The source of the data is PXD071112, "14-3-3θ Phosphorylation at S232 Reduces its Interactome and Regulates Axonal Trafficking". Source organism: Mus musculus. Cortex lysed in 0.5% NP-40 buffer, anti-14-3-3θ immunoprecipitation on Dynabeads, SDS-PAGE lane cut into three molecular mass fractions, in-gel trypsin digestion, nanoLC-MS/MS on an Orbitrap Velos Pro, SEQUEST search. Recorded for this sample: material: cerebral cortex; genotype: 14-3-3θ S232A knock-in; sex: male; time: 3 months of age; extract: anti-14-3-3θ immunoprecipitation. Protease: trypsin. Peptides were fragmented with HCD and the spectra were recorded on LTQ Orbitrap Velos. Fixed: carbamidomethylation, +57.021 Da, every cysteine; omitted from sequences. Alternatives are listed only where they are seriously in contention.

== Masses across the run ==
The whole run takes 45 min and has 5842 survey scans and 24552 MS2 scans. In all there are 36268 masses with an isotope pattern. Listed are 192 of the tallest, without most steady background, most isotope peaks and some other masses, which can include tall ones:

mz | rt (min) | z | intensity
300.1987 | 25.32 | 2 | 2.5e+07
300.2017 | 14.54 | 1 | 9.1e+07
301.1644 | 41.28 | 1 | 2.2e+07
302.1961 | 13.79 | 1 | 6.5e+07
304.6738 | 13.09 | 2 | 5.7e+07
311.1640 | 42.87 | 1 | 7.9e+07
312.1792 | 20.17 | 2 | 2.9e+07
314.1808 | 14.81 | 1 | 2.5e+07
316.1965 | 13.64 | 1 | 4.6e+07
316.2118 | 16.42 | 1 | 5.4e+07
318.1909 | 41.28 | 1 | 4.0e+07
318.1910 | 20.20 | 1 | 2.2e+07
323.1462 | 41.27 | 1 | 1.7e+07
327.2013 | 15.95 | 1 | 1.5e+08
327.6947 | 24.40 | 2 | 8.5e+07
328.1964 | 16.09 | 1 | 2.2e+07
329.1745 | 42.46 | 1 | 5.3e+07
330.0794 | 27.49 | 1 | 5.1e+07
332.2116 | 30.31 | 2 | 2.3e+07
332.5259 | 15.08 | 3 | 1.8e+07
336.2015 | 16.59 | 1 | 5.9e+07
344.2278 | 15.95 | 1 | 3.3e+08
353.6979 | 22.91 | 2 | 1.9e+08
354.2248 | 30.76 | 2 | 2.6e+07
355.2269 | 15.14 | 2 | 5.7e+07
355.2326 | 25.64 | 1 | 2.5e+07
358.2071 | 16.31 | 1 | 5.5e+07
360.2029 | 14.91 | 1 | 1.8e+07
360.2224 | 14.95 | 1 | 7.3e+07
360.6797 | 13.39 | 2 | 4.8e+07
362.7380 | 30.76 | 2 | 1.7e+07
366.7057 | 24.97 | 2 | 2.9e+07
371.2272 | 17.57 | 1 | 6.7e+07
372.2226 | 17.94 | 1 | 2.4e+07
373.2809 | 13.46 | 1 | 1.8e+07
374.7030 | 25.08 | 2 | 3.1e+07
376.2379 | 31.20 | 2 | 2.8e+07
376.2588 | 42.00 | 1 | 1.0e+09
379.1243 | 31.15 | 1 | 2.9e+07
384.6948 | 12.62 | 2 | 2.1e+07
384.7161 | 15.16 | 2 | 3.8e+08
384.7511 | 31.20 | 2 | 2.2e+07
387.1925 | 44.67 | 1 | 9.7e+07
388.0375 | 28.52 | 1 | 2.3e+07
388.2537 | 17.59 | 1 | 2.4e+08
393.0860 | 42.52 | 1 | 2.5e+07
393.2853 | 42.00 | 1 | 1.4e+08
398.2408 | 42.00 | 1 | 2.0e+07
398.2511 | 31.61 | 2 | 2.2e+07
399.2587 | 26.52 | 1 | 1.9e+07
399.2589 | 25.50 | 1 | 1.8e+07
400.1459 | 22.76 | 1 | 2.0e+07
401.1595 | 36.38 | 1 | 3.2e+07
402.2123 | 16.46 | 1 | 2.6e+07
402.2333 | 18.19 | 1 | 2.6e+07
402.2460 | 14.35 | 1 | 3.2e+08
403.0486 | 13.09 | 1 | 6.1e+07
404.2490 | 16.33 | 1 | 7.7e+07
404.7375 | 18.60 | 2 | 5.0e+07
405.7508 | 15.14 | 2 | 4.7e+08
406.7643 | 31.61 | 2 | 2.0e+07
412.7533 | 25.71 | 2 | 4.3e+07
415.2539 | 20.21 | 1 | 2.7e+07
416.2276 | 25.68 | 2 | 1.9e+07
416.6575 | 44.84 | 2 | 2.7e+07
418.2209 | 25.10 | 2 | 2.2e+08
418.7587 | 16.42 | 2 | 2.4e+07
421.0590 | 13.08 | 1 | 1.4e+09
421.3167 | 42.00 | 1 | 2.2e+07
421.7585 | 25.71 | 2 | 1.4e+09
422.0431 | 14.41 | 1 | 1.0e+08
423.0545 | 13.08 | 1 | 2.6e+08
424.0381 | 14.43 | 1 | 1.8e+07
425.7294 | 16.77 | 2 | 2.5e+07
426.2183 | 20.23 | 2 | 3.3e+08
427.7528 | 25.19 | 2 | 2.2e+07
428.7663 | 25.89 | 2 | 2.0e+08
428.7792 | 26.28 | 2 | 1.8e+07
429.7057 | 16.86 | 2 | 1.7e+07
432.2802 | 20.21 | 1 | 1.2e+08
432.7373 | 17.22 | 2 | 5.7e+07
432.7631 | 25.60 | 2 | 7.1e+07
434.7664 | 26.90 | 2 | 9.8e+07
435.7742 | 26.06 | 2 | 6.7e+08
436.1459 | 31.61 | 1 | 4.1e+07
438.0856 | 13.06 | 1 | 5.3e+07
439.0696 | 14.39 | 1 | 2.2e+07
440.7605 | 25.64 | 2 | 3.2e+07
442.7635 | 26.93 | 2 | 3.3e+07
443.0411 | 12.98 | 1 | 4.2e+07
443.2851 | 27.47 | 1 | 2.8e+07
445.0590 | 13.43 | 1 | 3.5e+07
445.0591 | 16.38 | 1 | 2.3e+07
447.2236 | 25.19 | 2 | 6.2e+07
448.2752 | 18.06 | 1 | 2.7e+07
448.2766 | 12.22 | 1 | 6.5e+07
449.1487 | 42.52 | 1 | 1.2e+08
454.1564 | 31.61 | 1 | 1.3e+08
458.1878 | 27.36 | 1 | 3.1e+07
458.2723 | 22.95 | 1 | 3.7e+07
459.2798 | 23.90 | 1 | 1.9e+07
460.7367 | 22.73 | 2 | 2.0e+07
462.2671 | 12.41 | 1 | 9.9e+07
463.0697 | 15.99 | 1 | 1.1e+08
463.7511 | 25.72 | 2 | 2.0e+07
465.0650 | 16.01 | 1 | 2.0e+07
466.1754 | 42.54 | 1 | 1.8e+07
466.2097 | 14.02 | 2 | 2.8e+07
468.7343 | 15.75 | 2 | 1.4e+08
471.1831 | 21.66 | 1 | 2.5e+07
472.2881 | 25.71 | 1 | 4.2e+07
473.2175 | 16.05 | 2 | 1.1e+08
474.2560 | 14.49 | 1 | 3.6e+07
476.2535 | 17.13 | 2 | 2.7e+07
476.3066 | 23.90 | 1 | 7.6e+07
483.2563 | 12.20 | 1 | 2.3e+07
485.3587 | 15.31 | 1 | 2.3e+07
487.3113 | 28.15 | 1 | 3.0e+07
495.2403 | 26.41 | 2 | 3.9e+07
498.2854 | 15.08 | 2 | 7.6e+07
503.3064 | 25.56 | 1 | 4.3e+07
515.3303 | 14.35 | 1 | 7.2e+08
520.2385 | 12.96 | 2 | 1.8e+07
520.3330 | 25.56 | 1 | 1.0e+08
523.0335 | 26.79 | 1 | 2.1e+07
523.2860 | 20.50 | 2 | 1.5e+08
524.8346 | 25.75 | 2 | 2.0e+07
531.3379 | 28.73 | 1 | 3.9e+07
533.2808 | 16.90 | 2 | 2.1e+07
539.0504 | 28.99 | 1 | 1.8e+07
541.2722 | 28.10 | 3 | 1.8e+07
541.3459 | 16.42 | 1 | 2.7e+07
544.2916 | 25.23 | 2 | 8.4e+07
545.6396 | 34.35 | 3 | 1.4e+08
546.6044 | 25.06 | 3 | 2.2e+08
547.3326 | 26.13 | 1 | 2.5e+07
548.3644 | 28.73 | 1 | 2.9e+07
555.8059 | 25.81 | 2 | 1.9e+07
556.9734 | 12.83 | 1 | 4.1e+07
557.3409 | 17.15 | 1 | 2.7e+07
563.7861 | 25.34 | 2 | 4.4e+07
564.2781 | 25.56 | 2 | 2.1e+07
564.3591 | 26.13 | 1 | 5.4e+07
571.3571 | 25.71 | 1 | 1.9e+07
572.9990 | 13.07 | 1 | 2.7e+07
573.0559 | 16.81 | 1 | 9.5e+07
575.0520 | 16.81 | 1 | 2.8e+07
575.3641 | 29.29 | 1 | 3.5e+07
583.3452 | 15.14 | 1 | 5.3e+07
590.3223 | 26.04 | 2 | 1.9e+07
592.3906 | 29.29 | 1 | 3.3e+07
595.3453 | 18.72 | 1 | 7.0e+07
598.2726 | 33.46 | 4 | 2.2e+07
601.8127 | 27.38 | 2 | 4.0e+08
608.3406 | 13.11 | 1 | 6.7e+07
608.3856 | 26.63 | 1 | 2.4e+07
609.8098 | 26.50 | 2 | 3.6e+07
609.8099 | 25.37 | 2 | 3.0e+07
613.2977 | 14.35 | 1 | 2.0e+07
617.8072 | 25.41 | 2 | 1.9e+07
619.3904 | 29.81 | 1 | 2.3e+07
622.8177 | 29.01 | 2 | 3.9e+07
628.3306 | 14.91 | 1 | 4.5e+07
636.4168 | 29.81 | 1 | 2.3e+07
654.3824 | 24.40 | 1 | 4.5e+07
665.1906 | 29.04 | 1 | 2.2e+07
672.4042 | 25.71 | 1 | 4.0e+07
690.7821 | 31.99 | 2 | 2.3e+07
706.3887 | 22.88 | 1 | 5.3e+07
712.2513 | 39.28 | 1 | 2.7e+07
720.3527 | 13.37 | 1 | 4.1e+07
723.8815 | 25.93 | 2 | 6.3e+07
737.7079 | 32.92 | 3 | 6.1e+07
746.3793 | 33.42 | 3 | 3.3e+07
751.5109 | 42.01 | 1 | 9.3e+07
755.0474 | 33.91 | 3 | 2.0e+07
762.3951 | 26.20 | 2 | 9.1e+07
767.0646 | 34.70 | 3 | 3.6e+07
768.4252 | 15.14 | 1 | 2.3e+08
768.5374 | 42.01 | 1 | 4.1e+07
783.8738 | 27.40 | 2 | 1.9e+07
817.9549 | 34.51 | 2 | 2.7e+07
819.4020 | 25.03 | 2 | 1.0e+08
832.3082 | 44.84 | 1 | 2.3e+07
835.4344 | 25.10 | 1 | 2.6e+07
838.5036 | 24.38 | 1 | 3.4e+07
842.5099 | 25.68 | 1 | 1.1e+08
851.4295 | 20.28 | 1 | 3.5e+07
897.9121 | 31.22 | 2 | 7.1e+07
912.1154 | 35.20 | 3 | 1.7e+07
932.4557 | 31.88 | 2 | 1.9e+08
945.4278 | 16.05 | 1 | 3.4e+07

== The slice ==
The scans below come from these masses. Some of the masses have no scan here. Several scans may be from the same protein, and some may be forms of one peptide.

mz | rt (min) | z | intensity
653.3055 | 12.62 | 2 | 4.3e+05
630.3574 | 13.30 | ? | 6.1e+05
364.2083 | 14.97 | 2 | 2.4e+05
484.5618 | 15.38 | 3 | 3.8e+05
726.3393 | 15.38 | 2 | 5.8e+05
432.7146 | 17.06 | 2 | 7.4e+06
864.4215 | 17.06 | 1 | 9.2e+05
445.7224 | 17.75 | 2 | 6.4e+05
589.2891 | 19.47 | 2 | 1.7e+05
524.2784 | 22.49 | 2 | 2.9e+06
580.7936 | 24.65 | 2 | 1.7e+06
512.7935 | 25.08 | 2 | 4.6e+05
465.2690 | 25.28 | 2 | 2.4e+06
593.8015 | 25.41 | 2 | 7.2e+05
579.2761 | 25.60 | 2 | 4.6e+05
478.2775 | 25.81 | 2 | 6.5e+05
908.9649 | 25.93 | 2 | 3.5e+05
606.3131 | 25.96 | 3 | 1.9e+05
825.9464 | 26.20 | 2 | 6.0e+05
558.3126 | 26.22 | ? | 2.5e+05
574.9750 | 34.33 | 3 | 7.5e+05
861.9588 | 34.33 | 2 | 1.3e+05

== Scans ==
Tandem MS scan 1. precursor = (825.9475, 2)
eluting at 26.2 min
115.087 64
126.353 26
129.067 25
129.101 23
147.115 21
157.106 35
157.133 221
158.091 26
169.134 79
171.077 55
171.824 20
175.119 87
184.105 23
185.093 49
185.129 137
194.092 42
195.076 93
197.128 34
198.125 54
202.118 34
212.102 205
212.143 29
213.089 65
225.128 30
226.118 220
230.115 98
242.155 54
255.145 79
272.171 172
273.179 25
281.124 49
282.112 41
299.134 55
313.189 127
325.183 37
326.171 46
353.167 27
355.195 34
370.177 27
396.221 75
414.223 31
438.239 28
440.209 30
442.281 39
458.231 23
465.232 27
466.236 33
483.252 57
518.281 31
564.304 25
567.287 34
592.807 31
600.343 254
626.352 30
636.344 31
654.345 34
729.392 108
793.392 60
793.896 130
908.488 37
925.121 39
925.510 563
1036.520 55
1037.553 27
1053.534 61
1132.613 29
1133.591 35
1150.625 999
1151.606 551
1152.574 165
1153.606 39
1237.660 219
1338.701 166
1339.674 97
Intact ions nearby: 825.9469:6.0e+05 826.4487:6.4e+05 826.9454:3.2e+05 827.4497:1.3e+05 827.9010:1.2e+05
Leading candidate: ALQTSPQPVEGTGLPR
Conf.: 99%
From: Inositol hexakisphosphate and diphosphoinositol-pentakisphosphate kinase 1 (Ppip5k1, A2ARP1)
Annotation:
ion	m/z
y1	175.119
y2	272.171
y4	442.281
y6	600.343
y7	729.392
y9	925.510
y11	1150.625
y12	1237.660
y13	1338.701
b2	185.129
b3	313.189
y1-NH3	158.091
y2-NH3	255.145
y9-NH3	908.488
y10-H2O++	518.281
y11-H2O	1132.613
y11-NH3	1133.591
b4-H2O	396.221
b5-H2O	483.252
a2	157.133
internal PV-CO	169.134
internal SP	185.093
internal PV	197.128
internal PQ-CO	198.125
internal QT-CO	202.118
internal QT-H2O	212.102
internal PQ	226.118
internal QT	230.115
internal PVE	326.171

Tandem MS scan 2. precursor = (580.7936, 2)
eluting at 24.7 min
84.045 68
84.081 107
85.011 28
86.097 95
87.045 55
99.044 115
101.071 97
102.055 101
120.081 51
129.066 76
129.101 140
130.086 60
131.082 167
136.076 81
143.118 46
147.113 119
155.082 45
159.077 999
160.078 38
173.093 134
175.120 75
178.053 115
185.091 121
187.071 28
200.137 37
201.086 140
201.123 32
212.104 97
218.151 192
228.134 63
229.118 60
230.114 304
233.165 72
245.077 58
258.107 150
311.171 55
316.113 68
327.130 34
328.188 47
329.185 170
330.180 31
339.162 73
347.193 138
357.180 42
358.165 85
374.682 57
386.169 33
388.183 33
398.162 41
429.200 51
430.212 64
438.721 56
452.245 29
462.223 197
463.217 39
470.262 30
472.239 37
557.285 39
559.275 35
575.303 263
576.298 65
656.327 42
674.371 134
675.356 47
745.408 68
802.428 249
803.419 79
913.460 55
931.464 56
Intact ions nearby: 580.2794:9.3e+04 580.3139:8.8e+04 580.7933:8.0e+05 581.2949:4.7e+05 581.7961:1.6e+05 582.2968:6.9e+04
Leading candidate: TGAEGAVLDEAK
Conf.: 99%
From: Kinesin heavy chain isoform 5C (Kif5c, P28738) (or a close relative)
Annotation:
ion	m/z
y1	147.113
y2	218.151
y3	347.193
y4	462.223
y5	575.303
y6	674.371
y7	745.408
y8	802.428
b2	159.077
b3	230.114
y1-H2O	129.101
y1-NH3	130.086
y2-NH3	201.123
y3-H2O	329.185
y9-H2O	913.460
b3-H2O	212.104
a2	131.082
internal GA-CO	101.071
internal GA	129.066
internal AE-CO	173.093
internal EG	187.071
internal AE	201.086
internal GAV	228.134
internal LD	229.118
internal DE	245.077
internal GAE	258.107
internal DEA	316.113
internal VLD	328.188
internal EGAV	357.180
internal LDEA	429.200
imm E-H2O	84.045
imm K-NH3	84.081
imm L/I	86.097
imm E	102.055

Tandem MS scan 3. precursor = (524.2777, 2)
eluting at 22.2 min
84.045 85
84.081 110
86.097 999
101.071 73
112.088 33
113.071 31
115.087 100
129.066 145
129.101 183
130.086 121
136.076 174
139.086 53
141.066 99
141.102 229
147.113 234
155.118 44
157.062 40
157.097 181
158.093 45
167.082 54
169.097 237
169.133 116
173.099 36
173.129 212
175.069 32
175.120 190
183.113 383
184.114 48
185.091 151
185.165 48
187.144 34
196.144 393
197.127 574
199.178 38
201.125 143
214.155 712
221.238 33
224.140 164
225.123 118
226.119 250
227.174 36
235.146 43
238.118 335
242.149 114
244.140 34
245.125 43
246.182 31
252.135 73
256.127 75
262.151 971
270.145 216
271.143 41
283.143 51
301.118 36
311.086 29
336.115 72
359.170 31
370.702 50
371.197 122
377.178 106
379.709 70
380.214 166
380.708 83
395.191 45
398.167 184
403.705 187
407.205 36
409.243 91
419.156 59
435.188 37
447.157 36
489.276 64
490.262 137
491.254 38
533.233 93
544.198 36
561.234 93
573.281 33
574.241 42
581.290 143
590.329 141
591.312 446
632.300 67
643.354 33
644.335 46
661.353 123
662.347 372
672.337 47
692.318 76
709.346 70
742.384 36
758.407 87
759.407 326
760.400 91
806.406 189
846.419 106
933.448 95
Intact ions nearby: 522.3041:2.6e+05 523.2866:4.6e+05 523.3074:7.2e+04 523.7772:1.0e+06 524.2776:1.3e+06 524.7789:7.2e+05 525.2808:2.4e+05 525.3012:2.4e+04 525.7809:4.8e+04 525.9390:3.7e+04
Leading candidate: QLPQGDYVK
Conf.: 99%
From: Disintegrin and metalloproteinase domain-containing protein 22 (Adam22, Q9R1V6)
Annotation:
ion	m/z
y1	147.113
y2	246.182
y3	409.243
y5	581.290
y6	709.346
y7	806.406
y7++	403.705
b2	242.149
y1-H2O	129.101
y1-NH3	130.086
y6-NH3	692.318
y7-NH3++	395.191
b2-H2O	224.140
b2-NH3	225.123
a1	101.071
a2	214.155
internal GDY	336.115
internal PQGD	398.167
internal GDYV	435.188
imm Q-NH3	84.045
imm K-NH3	84.081
imm L/I	86.097
imm Y	136.076

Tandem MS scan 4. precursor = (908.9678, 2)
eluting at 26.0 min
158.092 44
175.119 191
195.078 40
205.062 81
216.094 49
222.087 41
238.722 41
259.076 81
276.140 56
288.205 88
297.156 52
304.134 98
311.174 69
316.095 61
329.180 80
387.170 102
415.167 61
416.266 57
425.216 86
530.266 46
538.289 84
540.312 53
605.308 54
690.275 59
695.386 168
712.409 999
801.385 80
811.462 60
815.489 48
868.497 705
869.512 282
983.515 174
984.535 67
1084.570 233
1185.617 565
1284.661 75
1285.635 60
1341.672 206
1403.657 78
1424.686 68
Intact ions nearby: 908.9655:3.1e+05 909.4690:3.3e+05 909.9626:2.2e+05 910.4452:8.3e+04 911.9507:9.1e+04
Leading candidate: LSQM[+15.9949]GVTTDGVPAQQLR
Conf.: 99%
From: Ras/Rap GTPase-activating protein SynGAP (Syngap1, F6SEU4)
Annotation:
ion	m/z
y1	175.119
y2	288.205
y3	416.266
y6	712.409
y7	811.462
y8	868.497
y9	983.515
y10	1084.570
y11	1185.617
b3	329.180
y1-NH3	158.092
y6-NH3	695.386
b3-H2O	311.174
internal M[+15.9949]G	205.062
internal PAQ	297.156
internal M[+15.9949]GV	304.134
internal PAQQ	425.216

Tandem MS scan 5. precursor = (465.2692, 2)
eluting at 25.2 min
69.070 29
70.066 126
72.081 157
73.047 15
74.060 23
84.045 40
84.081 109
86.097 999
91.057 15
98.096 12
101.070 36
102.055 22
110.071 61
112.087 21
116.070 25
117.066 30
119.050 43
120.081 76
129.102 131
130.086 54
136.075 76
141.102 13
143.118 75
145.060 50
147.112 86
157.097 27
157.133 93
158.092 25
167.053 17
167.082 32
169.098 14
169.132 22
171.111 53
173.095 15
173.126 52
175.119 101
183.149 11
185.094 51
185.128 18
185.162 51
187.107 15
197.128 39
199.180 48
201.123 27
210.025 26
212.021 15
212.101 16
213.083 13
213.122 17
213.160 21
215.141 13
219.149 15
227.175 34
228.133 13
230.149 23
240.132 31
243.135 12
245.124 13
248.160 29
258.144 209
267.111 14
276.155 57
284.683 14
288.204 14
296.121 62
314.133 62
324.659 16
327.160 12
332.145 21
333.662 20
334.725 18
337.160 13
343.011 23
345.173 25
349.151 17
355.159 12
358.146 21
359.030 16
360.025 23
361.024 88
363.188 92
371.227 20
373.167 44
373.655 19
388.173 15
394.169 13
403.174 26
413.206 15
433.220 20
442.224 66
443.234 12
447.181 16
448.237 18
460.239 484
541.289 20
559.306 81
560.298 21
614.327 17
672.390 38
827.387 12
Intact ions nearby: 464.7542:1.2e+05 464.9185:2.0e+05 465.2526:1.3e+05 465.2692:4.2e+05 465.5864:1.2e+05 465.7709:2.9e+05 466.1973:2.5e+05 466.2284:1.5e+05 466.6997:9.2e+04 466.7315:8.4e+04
Leading candidate: SGILVPSEK
Conf.: 99%
From: Microtubule-associated protein 2 (Map2, P20357)
Annotation:
ion	m/z
y1	147.112
y2	276.155
y3	363.188
y4	460.239
y5	559.306
y6	672.390
b2	145.060
b3	258.144
b4	371.227
y1-H2O	129.102
y1-NH3	130.086
y3-H2O	345.173
y4-H2O	442.224
b3-H2O	240.132
a2	117.066
a3	230.149
internal GI-CO	143.118
internal VP-CO	169.132
internal GI	171.111
internal LV-CO	185.162
internal VP	197.128
internal IL-CO	199.180
internal LV	213.160
internal IL	227.175
internal PSE-H2O	296.121
internal PSE	314.133
imm P	70.066
imm V	72.081
imm E-H2O	84.045
imm K-NH3	84.081
imm L/I	86.097
imm E	102.055

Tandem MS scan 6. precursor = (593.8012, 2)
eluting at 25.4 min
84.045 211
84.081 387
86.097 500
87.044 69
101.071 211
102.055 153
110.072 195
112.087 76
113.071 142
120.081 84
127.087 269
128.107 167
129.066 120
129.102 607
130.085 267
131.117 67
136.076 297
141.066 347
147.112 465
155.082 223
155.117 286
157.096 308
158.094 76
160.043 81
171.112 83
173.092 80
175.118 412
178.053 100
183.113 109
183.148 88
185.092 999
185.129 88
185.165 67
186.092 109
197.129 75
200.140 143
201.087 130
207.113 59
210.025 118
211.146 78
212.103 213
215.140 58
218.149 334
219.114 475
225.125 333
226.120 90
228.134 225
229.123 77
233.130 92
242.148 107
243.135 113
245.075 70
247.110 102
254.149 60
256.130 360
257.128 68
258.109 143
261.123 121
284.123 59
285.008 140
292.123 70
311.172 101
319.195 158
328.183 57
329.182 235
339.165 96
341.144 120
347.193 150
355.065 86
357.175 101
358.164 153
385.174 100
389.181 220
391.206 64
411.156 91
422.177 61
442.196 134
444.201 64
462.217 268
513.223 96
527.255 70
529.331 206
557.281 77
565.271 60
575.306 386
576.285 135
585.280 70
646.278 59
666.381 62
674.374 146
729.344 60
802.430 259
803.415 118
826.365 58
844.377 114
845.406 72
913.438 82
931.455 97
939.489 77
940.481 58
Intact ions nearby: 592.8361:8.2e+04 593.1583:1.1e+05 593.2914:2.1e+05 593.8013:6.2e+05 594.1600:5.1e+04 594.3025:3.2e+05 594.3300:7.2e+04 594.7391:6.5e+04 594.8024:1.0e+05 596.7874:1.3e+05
Compared with scan 2, this peptide measures about 26.02 Da heavier. Shared peaks include scan 2's y1, y2, y3, y4, y5, y6 and y8. Shifted by that mass: that scan's b2 to 185.092, b3 to 256.130.
Leading candidate: [+26.0157]-TGAEGAVLDEAK
Conf.: 90%
From: Kinesin heavy chain isoform 5C (Kif5c, P28738) (or a close relative)
Annotation:
ion	m/z
y1	147.112
y2	218.149
y3	347.193
y4	462.217
y5	575.306
y6	674.374
y8	802.430
y9	931.455
b2	185.092
b3	256.130
b4	385.174
b5	442.196
b6	513.223
y1-H2O	129.102
y1-NH3	130.085
y2-H2O	200.140
y3-H2O	329.182
y4-H2O	444.201
a2	157.096
a3	228.134
a4	357.175
parent-NH3++	585.280
internal GAE	258.109
imm E-H2O	84.045
imm K-NH3	84.081
imm L/I	86.097
imm E	102.055

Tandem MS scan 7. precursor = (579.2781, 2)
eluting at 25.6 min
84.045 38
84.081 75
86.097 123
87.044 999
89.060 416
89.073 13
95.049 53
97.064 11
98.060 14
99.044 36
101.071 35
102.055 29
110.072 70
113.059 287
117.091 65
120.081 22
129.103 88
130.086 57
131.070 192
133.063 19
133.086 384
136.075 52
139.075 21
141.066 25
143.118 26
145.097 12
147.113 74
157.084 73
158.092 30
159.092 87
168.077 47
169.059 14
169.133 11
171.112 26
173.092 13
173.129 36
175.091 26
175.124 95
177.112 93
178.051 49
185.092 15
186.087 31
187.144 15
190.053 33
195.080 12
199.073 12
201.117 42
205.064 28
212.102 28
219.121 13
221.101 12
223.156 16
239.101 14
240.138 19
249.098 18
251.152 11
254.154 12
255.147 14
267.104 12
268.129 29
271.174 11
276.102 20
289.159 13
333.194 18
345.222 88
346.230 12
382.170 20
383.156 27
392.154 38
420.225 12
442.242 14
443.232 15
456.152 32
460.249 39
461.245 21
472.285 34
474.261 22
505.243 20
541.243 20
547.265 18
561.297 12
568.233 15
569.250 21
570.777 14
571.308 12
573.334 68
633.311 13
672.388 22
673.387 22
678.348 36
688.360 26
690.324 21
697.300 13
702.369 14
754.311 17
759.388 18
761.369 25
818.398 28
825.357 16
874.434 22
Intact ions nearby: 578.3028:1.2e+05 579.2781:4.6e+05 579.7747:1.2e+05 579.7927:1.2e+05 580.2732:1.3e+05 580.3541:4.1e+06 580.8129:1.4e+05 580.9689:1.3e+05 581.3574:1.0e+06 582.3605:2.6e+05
Leading candidate: [+42.0106]-M[+15.9949]EHIQGAWK
Conf.: 90%
From: RAF proto-oncogene serine/threonine-protein kinase (Raf1, Q99N57)
Annotation:
ion	m/z
y1	147.113
y2	333.194
y4	461.245
y7++	420.225
b1	190.053
b3	456.152
b4	569.250
b5	697.300
b6	754.311
b7	825.357
y1-H2O	129.103
y1-NH3	130.086
b3-CH4SO	392.154
b4-CH4SO	505.243
b6-CH4SO	690.324
a4	541.243
imm E-H2O	84.045
imm K-NH3	84.081
imm L/I	86.097
imm Q	101.071
imm E	102.055
imm H	110.072
imm W	159.092

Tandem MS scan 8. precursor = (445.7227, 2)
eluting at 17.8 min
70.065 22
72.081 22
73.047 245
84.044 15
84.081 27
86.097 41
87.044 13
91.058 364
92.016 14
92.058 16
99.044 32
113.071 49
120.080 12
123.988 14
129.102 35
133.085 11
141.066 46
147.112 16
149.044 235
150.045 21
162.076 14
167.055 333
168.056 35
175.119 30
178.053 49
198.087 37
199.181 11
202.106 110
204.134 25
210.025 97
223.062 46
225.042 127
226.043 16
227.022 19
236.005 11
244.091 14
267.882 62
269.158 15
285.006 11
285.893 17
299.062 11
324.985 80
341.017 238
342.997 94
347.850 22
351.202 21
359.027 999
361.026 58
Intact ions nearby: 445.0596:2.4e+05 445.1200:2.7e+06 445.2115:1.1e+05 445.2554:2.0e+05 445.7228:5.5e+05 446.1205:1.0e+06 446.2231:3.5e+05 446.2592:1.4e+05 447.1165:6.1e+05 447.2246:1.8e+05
Leading candidate: [+26.0157]-GGGVNEFGK
Conf.: 40%
From: Disintegrin and metalloproteinase domain-containing protein 22 (Adam22, Q9R1V6), if the peptide is right
Annotation:
ion	m/z
y1	147.112
y2	204.134
y3	351.202
b1	84.044
b2	141.066
b3	198.087
y1-H2O	129.102
a2	113.071
imm V	72.081
imm K-NH3	84.081
imm F	120.080

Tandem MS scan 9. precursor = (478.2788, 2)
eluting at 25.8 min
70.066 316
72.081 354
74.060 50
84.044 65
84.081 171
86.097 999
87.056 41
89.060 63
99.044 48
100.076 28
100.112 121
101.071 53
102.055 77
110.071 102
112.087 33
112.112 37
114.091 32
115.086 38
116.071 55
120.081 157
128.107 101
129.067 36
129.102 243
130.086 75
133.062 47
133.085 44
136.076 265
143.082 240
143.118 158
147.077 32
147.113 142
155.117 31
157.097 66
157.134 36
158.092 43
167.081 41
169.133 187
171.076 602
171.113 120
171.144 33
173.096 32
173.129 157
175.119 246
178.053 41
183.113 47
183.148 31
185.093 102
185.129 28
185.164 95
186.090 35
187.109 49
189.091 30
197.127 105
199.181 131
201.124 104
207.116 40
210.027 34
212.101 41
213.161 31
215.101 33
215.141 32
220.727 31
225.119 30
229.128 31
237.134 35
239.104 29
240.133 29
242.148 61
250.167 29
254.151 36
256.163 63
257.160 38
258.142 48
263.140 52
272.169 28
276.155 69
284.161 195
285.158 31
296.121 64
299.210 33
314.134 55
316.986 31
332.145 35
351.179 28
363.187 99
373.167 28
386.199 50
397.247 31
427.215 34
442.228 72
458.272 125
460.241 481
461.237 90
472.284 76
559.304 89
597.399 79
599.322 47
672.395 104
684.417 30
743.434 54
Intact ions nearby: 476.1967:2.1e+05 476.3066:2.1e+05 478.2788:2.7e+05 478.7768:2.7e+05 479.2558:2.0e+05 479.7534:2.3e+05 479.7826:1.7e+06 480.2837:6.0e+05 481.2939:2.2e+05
Against scan 5, the neutral mass is about 26.02 Da heavier. Shared peaks include that scan's y1, y2, y3, y4, y5 and y6. Moved by the same mass: scan 5's b2 to 171.076, b3 to 284.161, b4 to 397.247.
Leading candidate: [+26.0157]-SGILVPSEK
Conf.: 85%
From: Microtubule-associated protein 2 (Map2, P20357)
Annotation:
ion	m/z
y1	147.113
y2	276.155
y3	363.187
y4	460.241
y5	559.304
y6	672.395
b2	171.076
b3	284.161
b4	397.247
y1-H2O	129.102
y1-NH3	130.086
y2-H2O	258.142
y4-H2O	442.228
a2	143.082
a3	256.163
internal GI-CO	143.118
internal PS-CO	157.097
internal PS-H2O	167.081
internal VP-CO	169.133
internal GI	171.113
internal PS	185.093
internal LV-CO	185.164
internal VP	197.127
internal LV	213.161
internal PSE	314.134
imm P	70.066
imm V	72.081
imm E-H2O	84.044
imm K-NH3	84.081
imm L/I	86.097
imm E	102.055

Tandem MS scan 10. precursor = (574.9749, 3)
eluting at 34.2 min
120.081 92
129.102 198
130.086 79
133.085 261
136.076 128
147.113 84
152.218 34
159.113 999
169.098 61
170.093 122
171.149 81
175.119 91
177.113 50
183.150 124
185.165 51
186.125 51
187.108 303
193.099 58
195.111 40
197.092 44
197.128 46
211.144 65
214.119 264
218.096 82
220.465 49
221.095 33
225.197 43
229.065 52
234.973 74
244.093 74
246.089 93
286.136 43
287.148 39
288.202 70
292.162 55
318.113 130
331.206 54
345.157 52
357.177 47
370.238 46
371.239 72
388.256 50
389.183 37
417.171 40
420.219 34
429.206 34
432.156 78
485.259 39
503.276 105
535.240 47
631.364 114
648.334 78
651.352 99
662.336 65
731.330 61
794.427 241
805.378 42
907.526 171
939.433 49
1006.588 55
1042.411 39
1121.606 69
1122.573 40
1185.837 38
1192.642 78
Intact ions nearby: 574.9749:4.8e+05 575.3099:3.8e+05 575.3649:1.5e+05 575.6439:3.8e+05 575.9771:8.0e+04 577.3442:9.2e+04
Leading candidate: SVVNMADVIYKDQLK
Conf.: 99%
From: Disintegrin and metalloproteinase domain-containing protein 22 (Adam22, Q9R1V6)
Annotation:
ion	m/z
y1	147.113
y3	388.256
y4	503.276
y6	794.427
y7	907.526
y8	1006.588
y9	1121.606
y10	1192.642
b2	187.108
y1-H2O	129.102
y1-NH3	130.086
b2-H2O	169.098
a2	159.113
internal MAD	318.113
internal VNM	345.157
internal DQL	357.177
internal NMAD	432.156
imm Y	136.076

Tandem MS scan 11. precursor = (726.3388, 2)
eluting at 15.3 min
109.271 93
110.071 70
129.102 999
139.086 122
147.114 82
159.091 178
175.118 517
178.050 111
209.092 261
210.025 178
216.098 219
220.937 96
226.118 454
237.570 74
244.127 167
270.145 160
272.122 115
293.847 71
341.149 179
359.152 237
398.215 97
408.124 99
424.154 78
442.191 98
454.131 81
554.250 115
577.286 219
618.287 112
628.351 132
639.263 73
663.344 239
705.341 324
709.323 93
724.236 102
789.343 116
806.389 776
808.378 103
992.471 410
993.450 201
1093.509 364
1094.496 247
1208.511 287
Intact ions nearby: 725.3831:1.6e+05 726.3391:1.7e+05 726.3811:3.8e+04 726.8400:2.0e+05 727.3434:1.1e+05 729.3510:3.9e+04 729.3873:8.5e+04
Leading candidate: DKDTWTQCNKR
Conf.: 99%
From: Disintegrin and metalloproteinase domain-containing protein 22 (Adam22, Q9R1V6)
Annotation:
ion	m/z
y1	175.118
y4	577.286
y5	705.341
y6	806.389
y7	992.471
y8	1093.509
b2	244.127
b3	359.152
b2-H2O	226.118
b3-H2O	341.149
b4-H2O	442.191
imm W	159.091

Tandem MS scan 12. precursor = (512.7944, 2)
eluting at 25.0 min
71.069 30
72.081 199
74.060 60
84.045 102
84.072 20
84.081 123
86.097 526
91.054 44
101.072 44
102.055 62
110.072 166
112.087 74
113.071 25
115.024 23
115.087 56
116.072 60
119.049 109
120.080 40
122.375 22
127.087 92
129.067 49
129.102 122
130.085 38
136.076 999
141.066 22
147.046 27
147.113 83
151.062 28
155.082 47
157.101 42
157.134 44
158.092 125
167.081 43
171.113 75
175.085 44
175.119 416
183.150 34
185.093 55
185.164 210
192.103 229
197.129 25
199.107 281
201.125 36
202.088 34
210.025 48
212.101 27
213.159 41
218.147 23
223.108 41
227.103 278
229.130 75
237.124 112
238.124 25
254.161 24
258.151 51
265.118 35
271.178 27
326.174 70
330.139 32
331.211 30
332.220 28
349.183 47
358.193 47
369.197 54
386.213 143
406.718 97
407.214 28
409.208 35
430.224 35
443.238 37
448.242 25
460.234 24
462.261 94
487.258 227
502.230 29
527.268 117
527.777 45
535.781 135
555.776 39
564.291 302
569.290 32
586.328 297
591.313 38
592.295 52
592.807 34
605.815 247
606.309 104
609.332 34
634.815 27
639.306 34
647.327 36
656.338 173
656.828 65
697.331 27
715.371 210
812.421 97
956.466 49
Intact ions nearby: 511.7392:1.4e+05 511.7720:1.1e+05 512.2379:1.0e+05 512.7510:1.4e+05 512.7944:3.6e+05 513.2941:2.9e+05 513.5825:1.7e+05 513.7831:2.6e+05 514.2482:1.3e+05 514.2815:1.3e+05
Leading candidate: VLPEVTPNR
Conf.: 99%
From: E3 ubiquitin-protein ligase MYCBP2 (Mycbp2, Q7TPH6)
Annotation:
ion	m/z
y1	175.119
y3	386.213
y4	487.258
y5	586.328
y6	715.371
y6++	358.193
y7	812.421
y7++	406.718
b2	213.159
y1-NH3	158.092
y6-H2O++	349.183
a2	185.164
imm V	72.081
imm T	74.060
imm E-H2O	84.045
imm L/I	86.097
imm E	102.055
imm R-NH3	112.087

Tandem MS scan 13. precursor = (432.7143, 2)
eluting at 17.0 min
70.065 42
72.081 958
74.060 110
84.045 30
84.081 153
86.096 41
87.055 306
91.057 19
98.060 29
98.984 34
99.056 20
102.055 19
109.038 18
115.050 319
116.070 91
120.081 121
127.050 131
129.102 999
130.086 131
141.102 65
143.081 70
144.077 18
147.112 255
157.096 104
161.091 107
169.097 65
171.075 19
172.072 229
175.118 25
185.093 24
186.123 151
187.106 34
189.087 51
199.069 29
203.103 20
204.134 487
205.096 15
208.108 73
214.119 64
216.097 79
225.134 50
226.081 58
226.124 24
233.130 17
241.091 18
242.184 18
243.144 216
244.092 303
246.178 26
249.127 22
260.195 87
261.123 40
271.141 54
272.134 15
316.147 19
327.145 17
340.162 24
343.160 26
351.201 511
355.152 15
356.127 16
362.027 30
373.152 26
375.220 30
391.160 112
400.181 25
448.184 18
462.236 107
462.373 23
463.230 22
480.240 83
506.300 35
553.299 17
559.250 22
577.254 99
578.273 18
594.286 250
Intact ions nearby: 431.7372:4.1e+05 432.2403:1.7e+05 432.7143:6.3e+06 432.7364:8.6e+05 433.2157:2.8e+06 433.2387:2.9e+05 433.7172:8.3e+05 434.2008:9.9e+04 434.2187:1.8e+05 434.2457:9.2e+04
Leading candidate: GGGVNEFGK
Conf.: 99%
From: Disintegrin and metalloproteinase domain-containing protein 22 (Adam22, Q9R1V6)
Annotation:
ion	m/z
y1	147.112
y2	204.134
y3	351.201
y4	480.240
y5	594.286
b2	115.050
b3	172.072
b4	271.141
y1-H2O	129.102
y1-NH3	130.086
y2-H2O	186.123
y2-NH3	187.106
y4-H2O	462.236
y5-NH3	577.254
a2	87.055
a3	144.077
a4	243.144
internal GV	157.096
internal FG	205.096
internal VN	214.119
internal NE-CO	216.097
internal NE-H2O	226.081
internal NE	244.092
internal VNE	343.160
internal NEF-H2O	373.152
internal NEF	391.160
internal GVNE	400.181
internal NEFG	448.184
imm V	72.081
imm E-H2O	84.045
imm K-NH3	84.081
imm E	102.055
imm F	120.081

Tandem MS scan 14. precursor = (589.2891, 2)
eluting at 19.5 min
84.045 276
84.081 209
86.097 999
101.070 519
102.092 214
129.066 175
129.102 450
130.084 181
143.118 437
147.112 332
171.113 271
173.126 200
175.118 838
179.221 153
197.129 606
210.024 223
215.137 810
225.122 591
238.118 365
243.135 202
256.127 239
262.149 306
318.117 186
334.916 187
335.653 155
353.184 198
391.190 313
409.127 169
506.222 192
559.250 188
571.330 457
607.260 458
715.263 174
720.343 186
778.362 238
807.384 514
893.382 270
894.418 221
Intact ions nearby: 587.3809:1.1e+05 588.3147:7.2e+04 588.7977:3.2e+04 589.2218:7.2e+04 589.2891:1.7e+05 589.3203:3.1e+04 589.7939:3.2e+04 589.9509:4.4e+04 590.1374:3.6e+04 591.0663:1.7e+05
Leading candidate: EIQSITDESR
Conf.: 99%
From: Solute carrier family 12 member 5 (Slc12a5, Q91V14)
Annotation:
ion	m/z
y1	175.118
y2	262.149
y3	391.190
y4	506.222
y5	607.260
y6	720.343
y7	807.384
b2	243.135
b2-H2O	225.122
b3-H2O	353.184
a2	215.137
imm E-H2O	84.045
imm L/I	86.097
imm Q	101.070

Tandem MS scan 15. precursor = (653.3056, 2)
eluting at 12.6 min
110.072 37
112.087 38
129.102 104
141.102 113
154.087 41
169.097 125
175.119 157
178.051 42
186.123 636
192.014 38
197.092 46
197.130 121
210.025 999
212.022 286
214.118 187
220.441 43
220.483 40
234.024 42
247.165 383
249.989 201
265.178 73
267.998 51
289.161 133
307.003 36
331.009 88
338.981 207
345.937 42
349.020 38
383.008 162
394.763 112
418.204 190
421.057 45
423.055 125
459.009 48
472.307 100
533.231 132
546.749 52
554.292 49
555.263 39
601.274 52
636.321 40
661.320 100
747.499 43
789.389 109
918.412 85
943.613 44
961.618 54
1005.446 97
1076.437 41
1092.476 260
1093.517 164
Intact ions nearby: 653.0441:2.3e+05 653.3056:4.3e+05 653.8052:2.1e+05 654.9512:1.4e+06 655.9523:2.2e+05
Leading candidate: NVSSEQKDENR
Conf.: 99%
From: MAP/microtubule affinity-regulating kinase 3 (Mark3, Q03141)
Annotation:
ion	m/z
y1	175.119
y2	289.161
y3	418.204
y4	533.231
y5	661.320
y6	789.389
y7	918.412
y8	1005.446
y9	1092.476
y9++	546.749
b2	214.118
b2-NH3	197.092
a2	186.123
imm R-NH3	112.087

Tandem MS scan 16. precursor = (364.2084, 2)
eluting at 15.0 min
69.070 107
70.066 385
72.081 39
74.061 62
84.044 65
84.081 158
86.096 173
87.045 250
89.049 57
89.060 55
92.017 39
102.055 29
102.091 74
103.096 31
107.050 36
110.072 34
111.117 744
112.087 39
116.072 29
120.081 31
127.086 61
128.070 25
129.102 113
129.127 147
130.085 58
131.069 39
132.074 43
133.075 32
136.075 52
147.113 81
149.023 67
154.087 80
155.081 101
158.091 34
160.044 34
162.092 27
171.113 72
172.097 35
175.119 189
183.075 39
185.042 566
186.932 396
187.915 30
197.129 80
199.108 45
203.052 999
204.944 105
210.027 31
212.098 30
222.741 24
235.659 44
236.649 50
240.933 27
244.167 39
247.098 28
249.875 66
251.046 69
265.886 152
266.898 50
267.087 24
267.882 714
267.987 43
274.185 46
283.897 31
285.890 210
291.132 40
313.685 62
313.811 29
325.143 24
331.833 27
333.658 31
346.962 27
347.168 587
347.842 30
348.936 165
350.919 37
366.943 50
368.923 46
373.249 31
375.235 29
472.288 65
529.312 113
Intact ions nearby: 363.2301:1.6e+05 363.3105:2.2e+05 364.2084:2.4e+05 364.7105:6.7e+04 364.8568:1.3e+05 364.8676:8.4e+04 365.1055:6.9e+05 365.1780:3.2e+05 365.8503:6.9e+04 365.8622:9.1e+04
Leading candidate: TPGPTVR
Conf.: 90%
From: Apical junction component 1 homolog (Ajm1, A2AJA9) (or a close relative)
Annotation:
ion	m/z
y1	175.119
y2	274.185
y3	375.235
y4	472.288
y4++	236.649
y5	529.312
y6++	313.685
b2	199.108
y1-NH3	158.091
a1	74.061
a2	171.113
imm P	70.066
imm V	72.081
imm R-NH3	112.087

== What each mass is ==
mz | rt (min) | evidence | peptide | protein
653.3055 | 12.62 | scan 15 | NVSSEQKDENR | Mark3
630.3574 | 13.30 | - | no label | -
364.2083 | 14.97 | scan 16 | TPGPTVR | Ajm1 (or a close relative)
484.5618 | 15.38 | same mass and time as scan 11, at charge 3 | DKDTWTQCNKR | Adam22
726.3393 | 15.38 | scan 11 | DKDTWTQCNKR | Adam22
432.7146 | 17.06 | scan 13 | GGGVNEFGK | Adam22
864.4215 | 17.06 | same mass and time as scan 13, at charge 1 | GGGVNEFGK | Adam22
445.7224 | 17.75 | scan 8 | [+26.0157]-GGGVNEFGK (only a guess) | Adam22, if the peptide is right
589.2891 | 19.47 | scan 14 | EIQSITDESR | Slc12a5
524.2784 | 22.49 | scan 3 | QLPQGDYVK | Adam22
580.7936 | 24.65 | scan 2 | TGAEGAVLDEAK | Kif5c (or a close relative)
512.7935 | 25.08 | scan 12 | VLPEVTPNR | Mycbp2
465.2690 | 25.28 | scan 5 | SGILVPSEK | Map2
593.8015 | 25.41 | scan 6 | [+26.0157]-TGAEGAVLDEAK | Kif5c (or a close relative)
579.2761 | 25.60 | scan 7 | [+42.0106]-M[+15.9949]EHIQGAWK | Raf1
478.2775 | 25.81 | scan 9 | [+26.0157]-SGILVPSEK | Map2
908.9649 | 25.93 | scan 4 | LSQM[+15.9949]GVTTDGVPAQQLR | Syngap1
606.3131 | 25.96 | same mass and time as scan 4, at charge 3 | LSQM[+15.9949]GVTTDGVPAQQLR | Syngap1
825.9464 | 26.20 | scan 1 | ALQTSPQPVEGTGLPR | Ppip5k1
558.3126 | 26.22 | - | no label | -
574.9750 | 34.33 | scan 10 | SVVNMADVIYKDQLK | Adam22
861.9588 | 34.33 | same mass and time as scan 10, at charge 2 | SVVNMADVIYKDQLK | Adam22

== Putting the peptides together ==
- Scans 3, 10, 11 and 13: 4 peptides of Disintegrin and metalloproteinase domain-containing protein 22 (Adam22, Q9R1V6). These scans cover residues 266-280, 352-360, 584-594 and 766-774 of its 904 residues. Scan 8 may belong here too.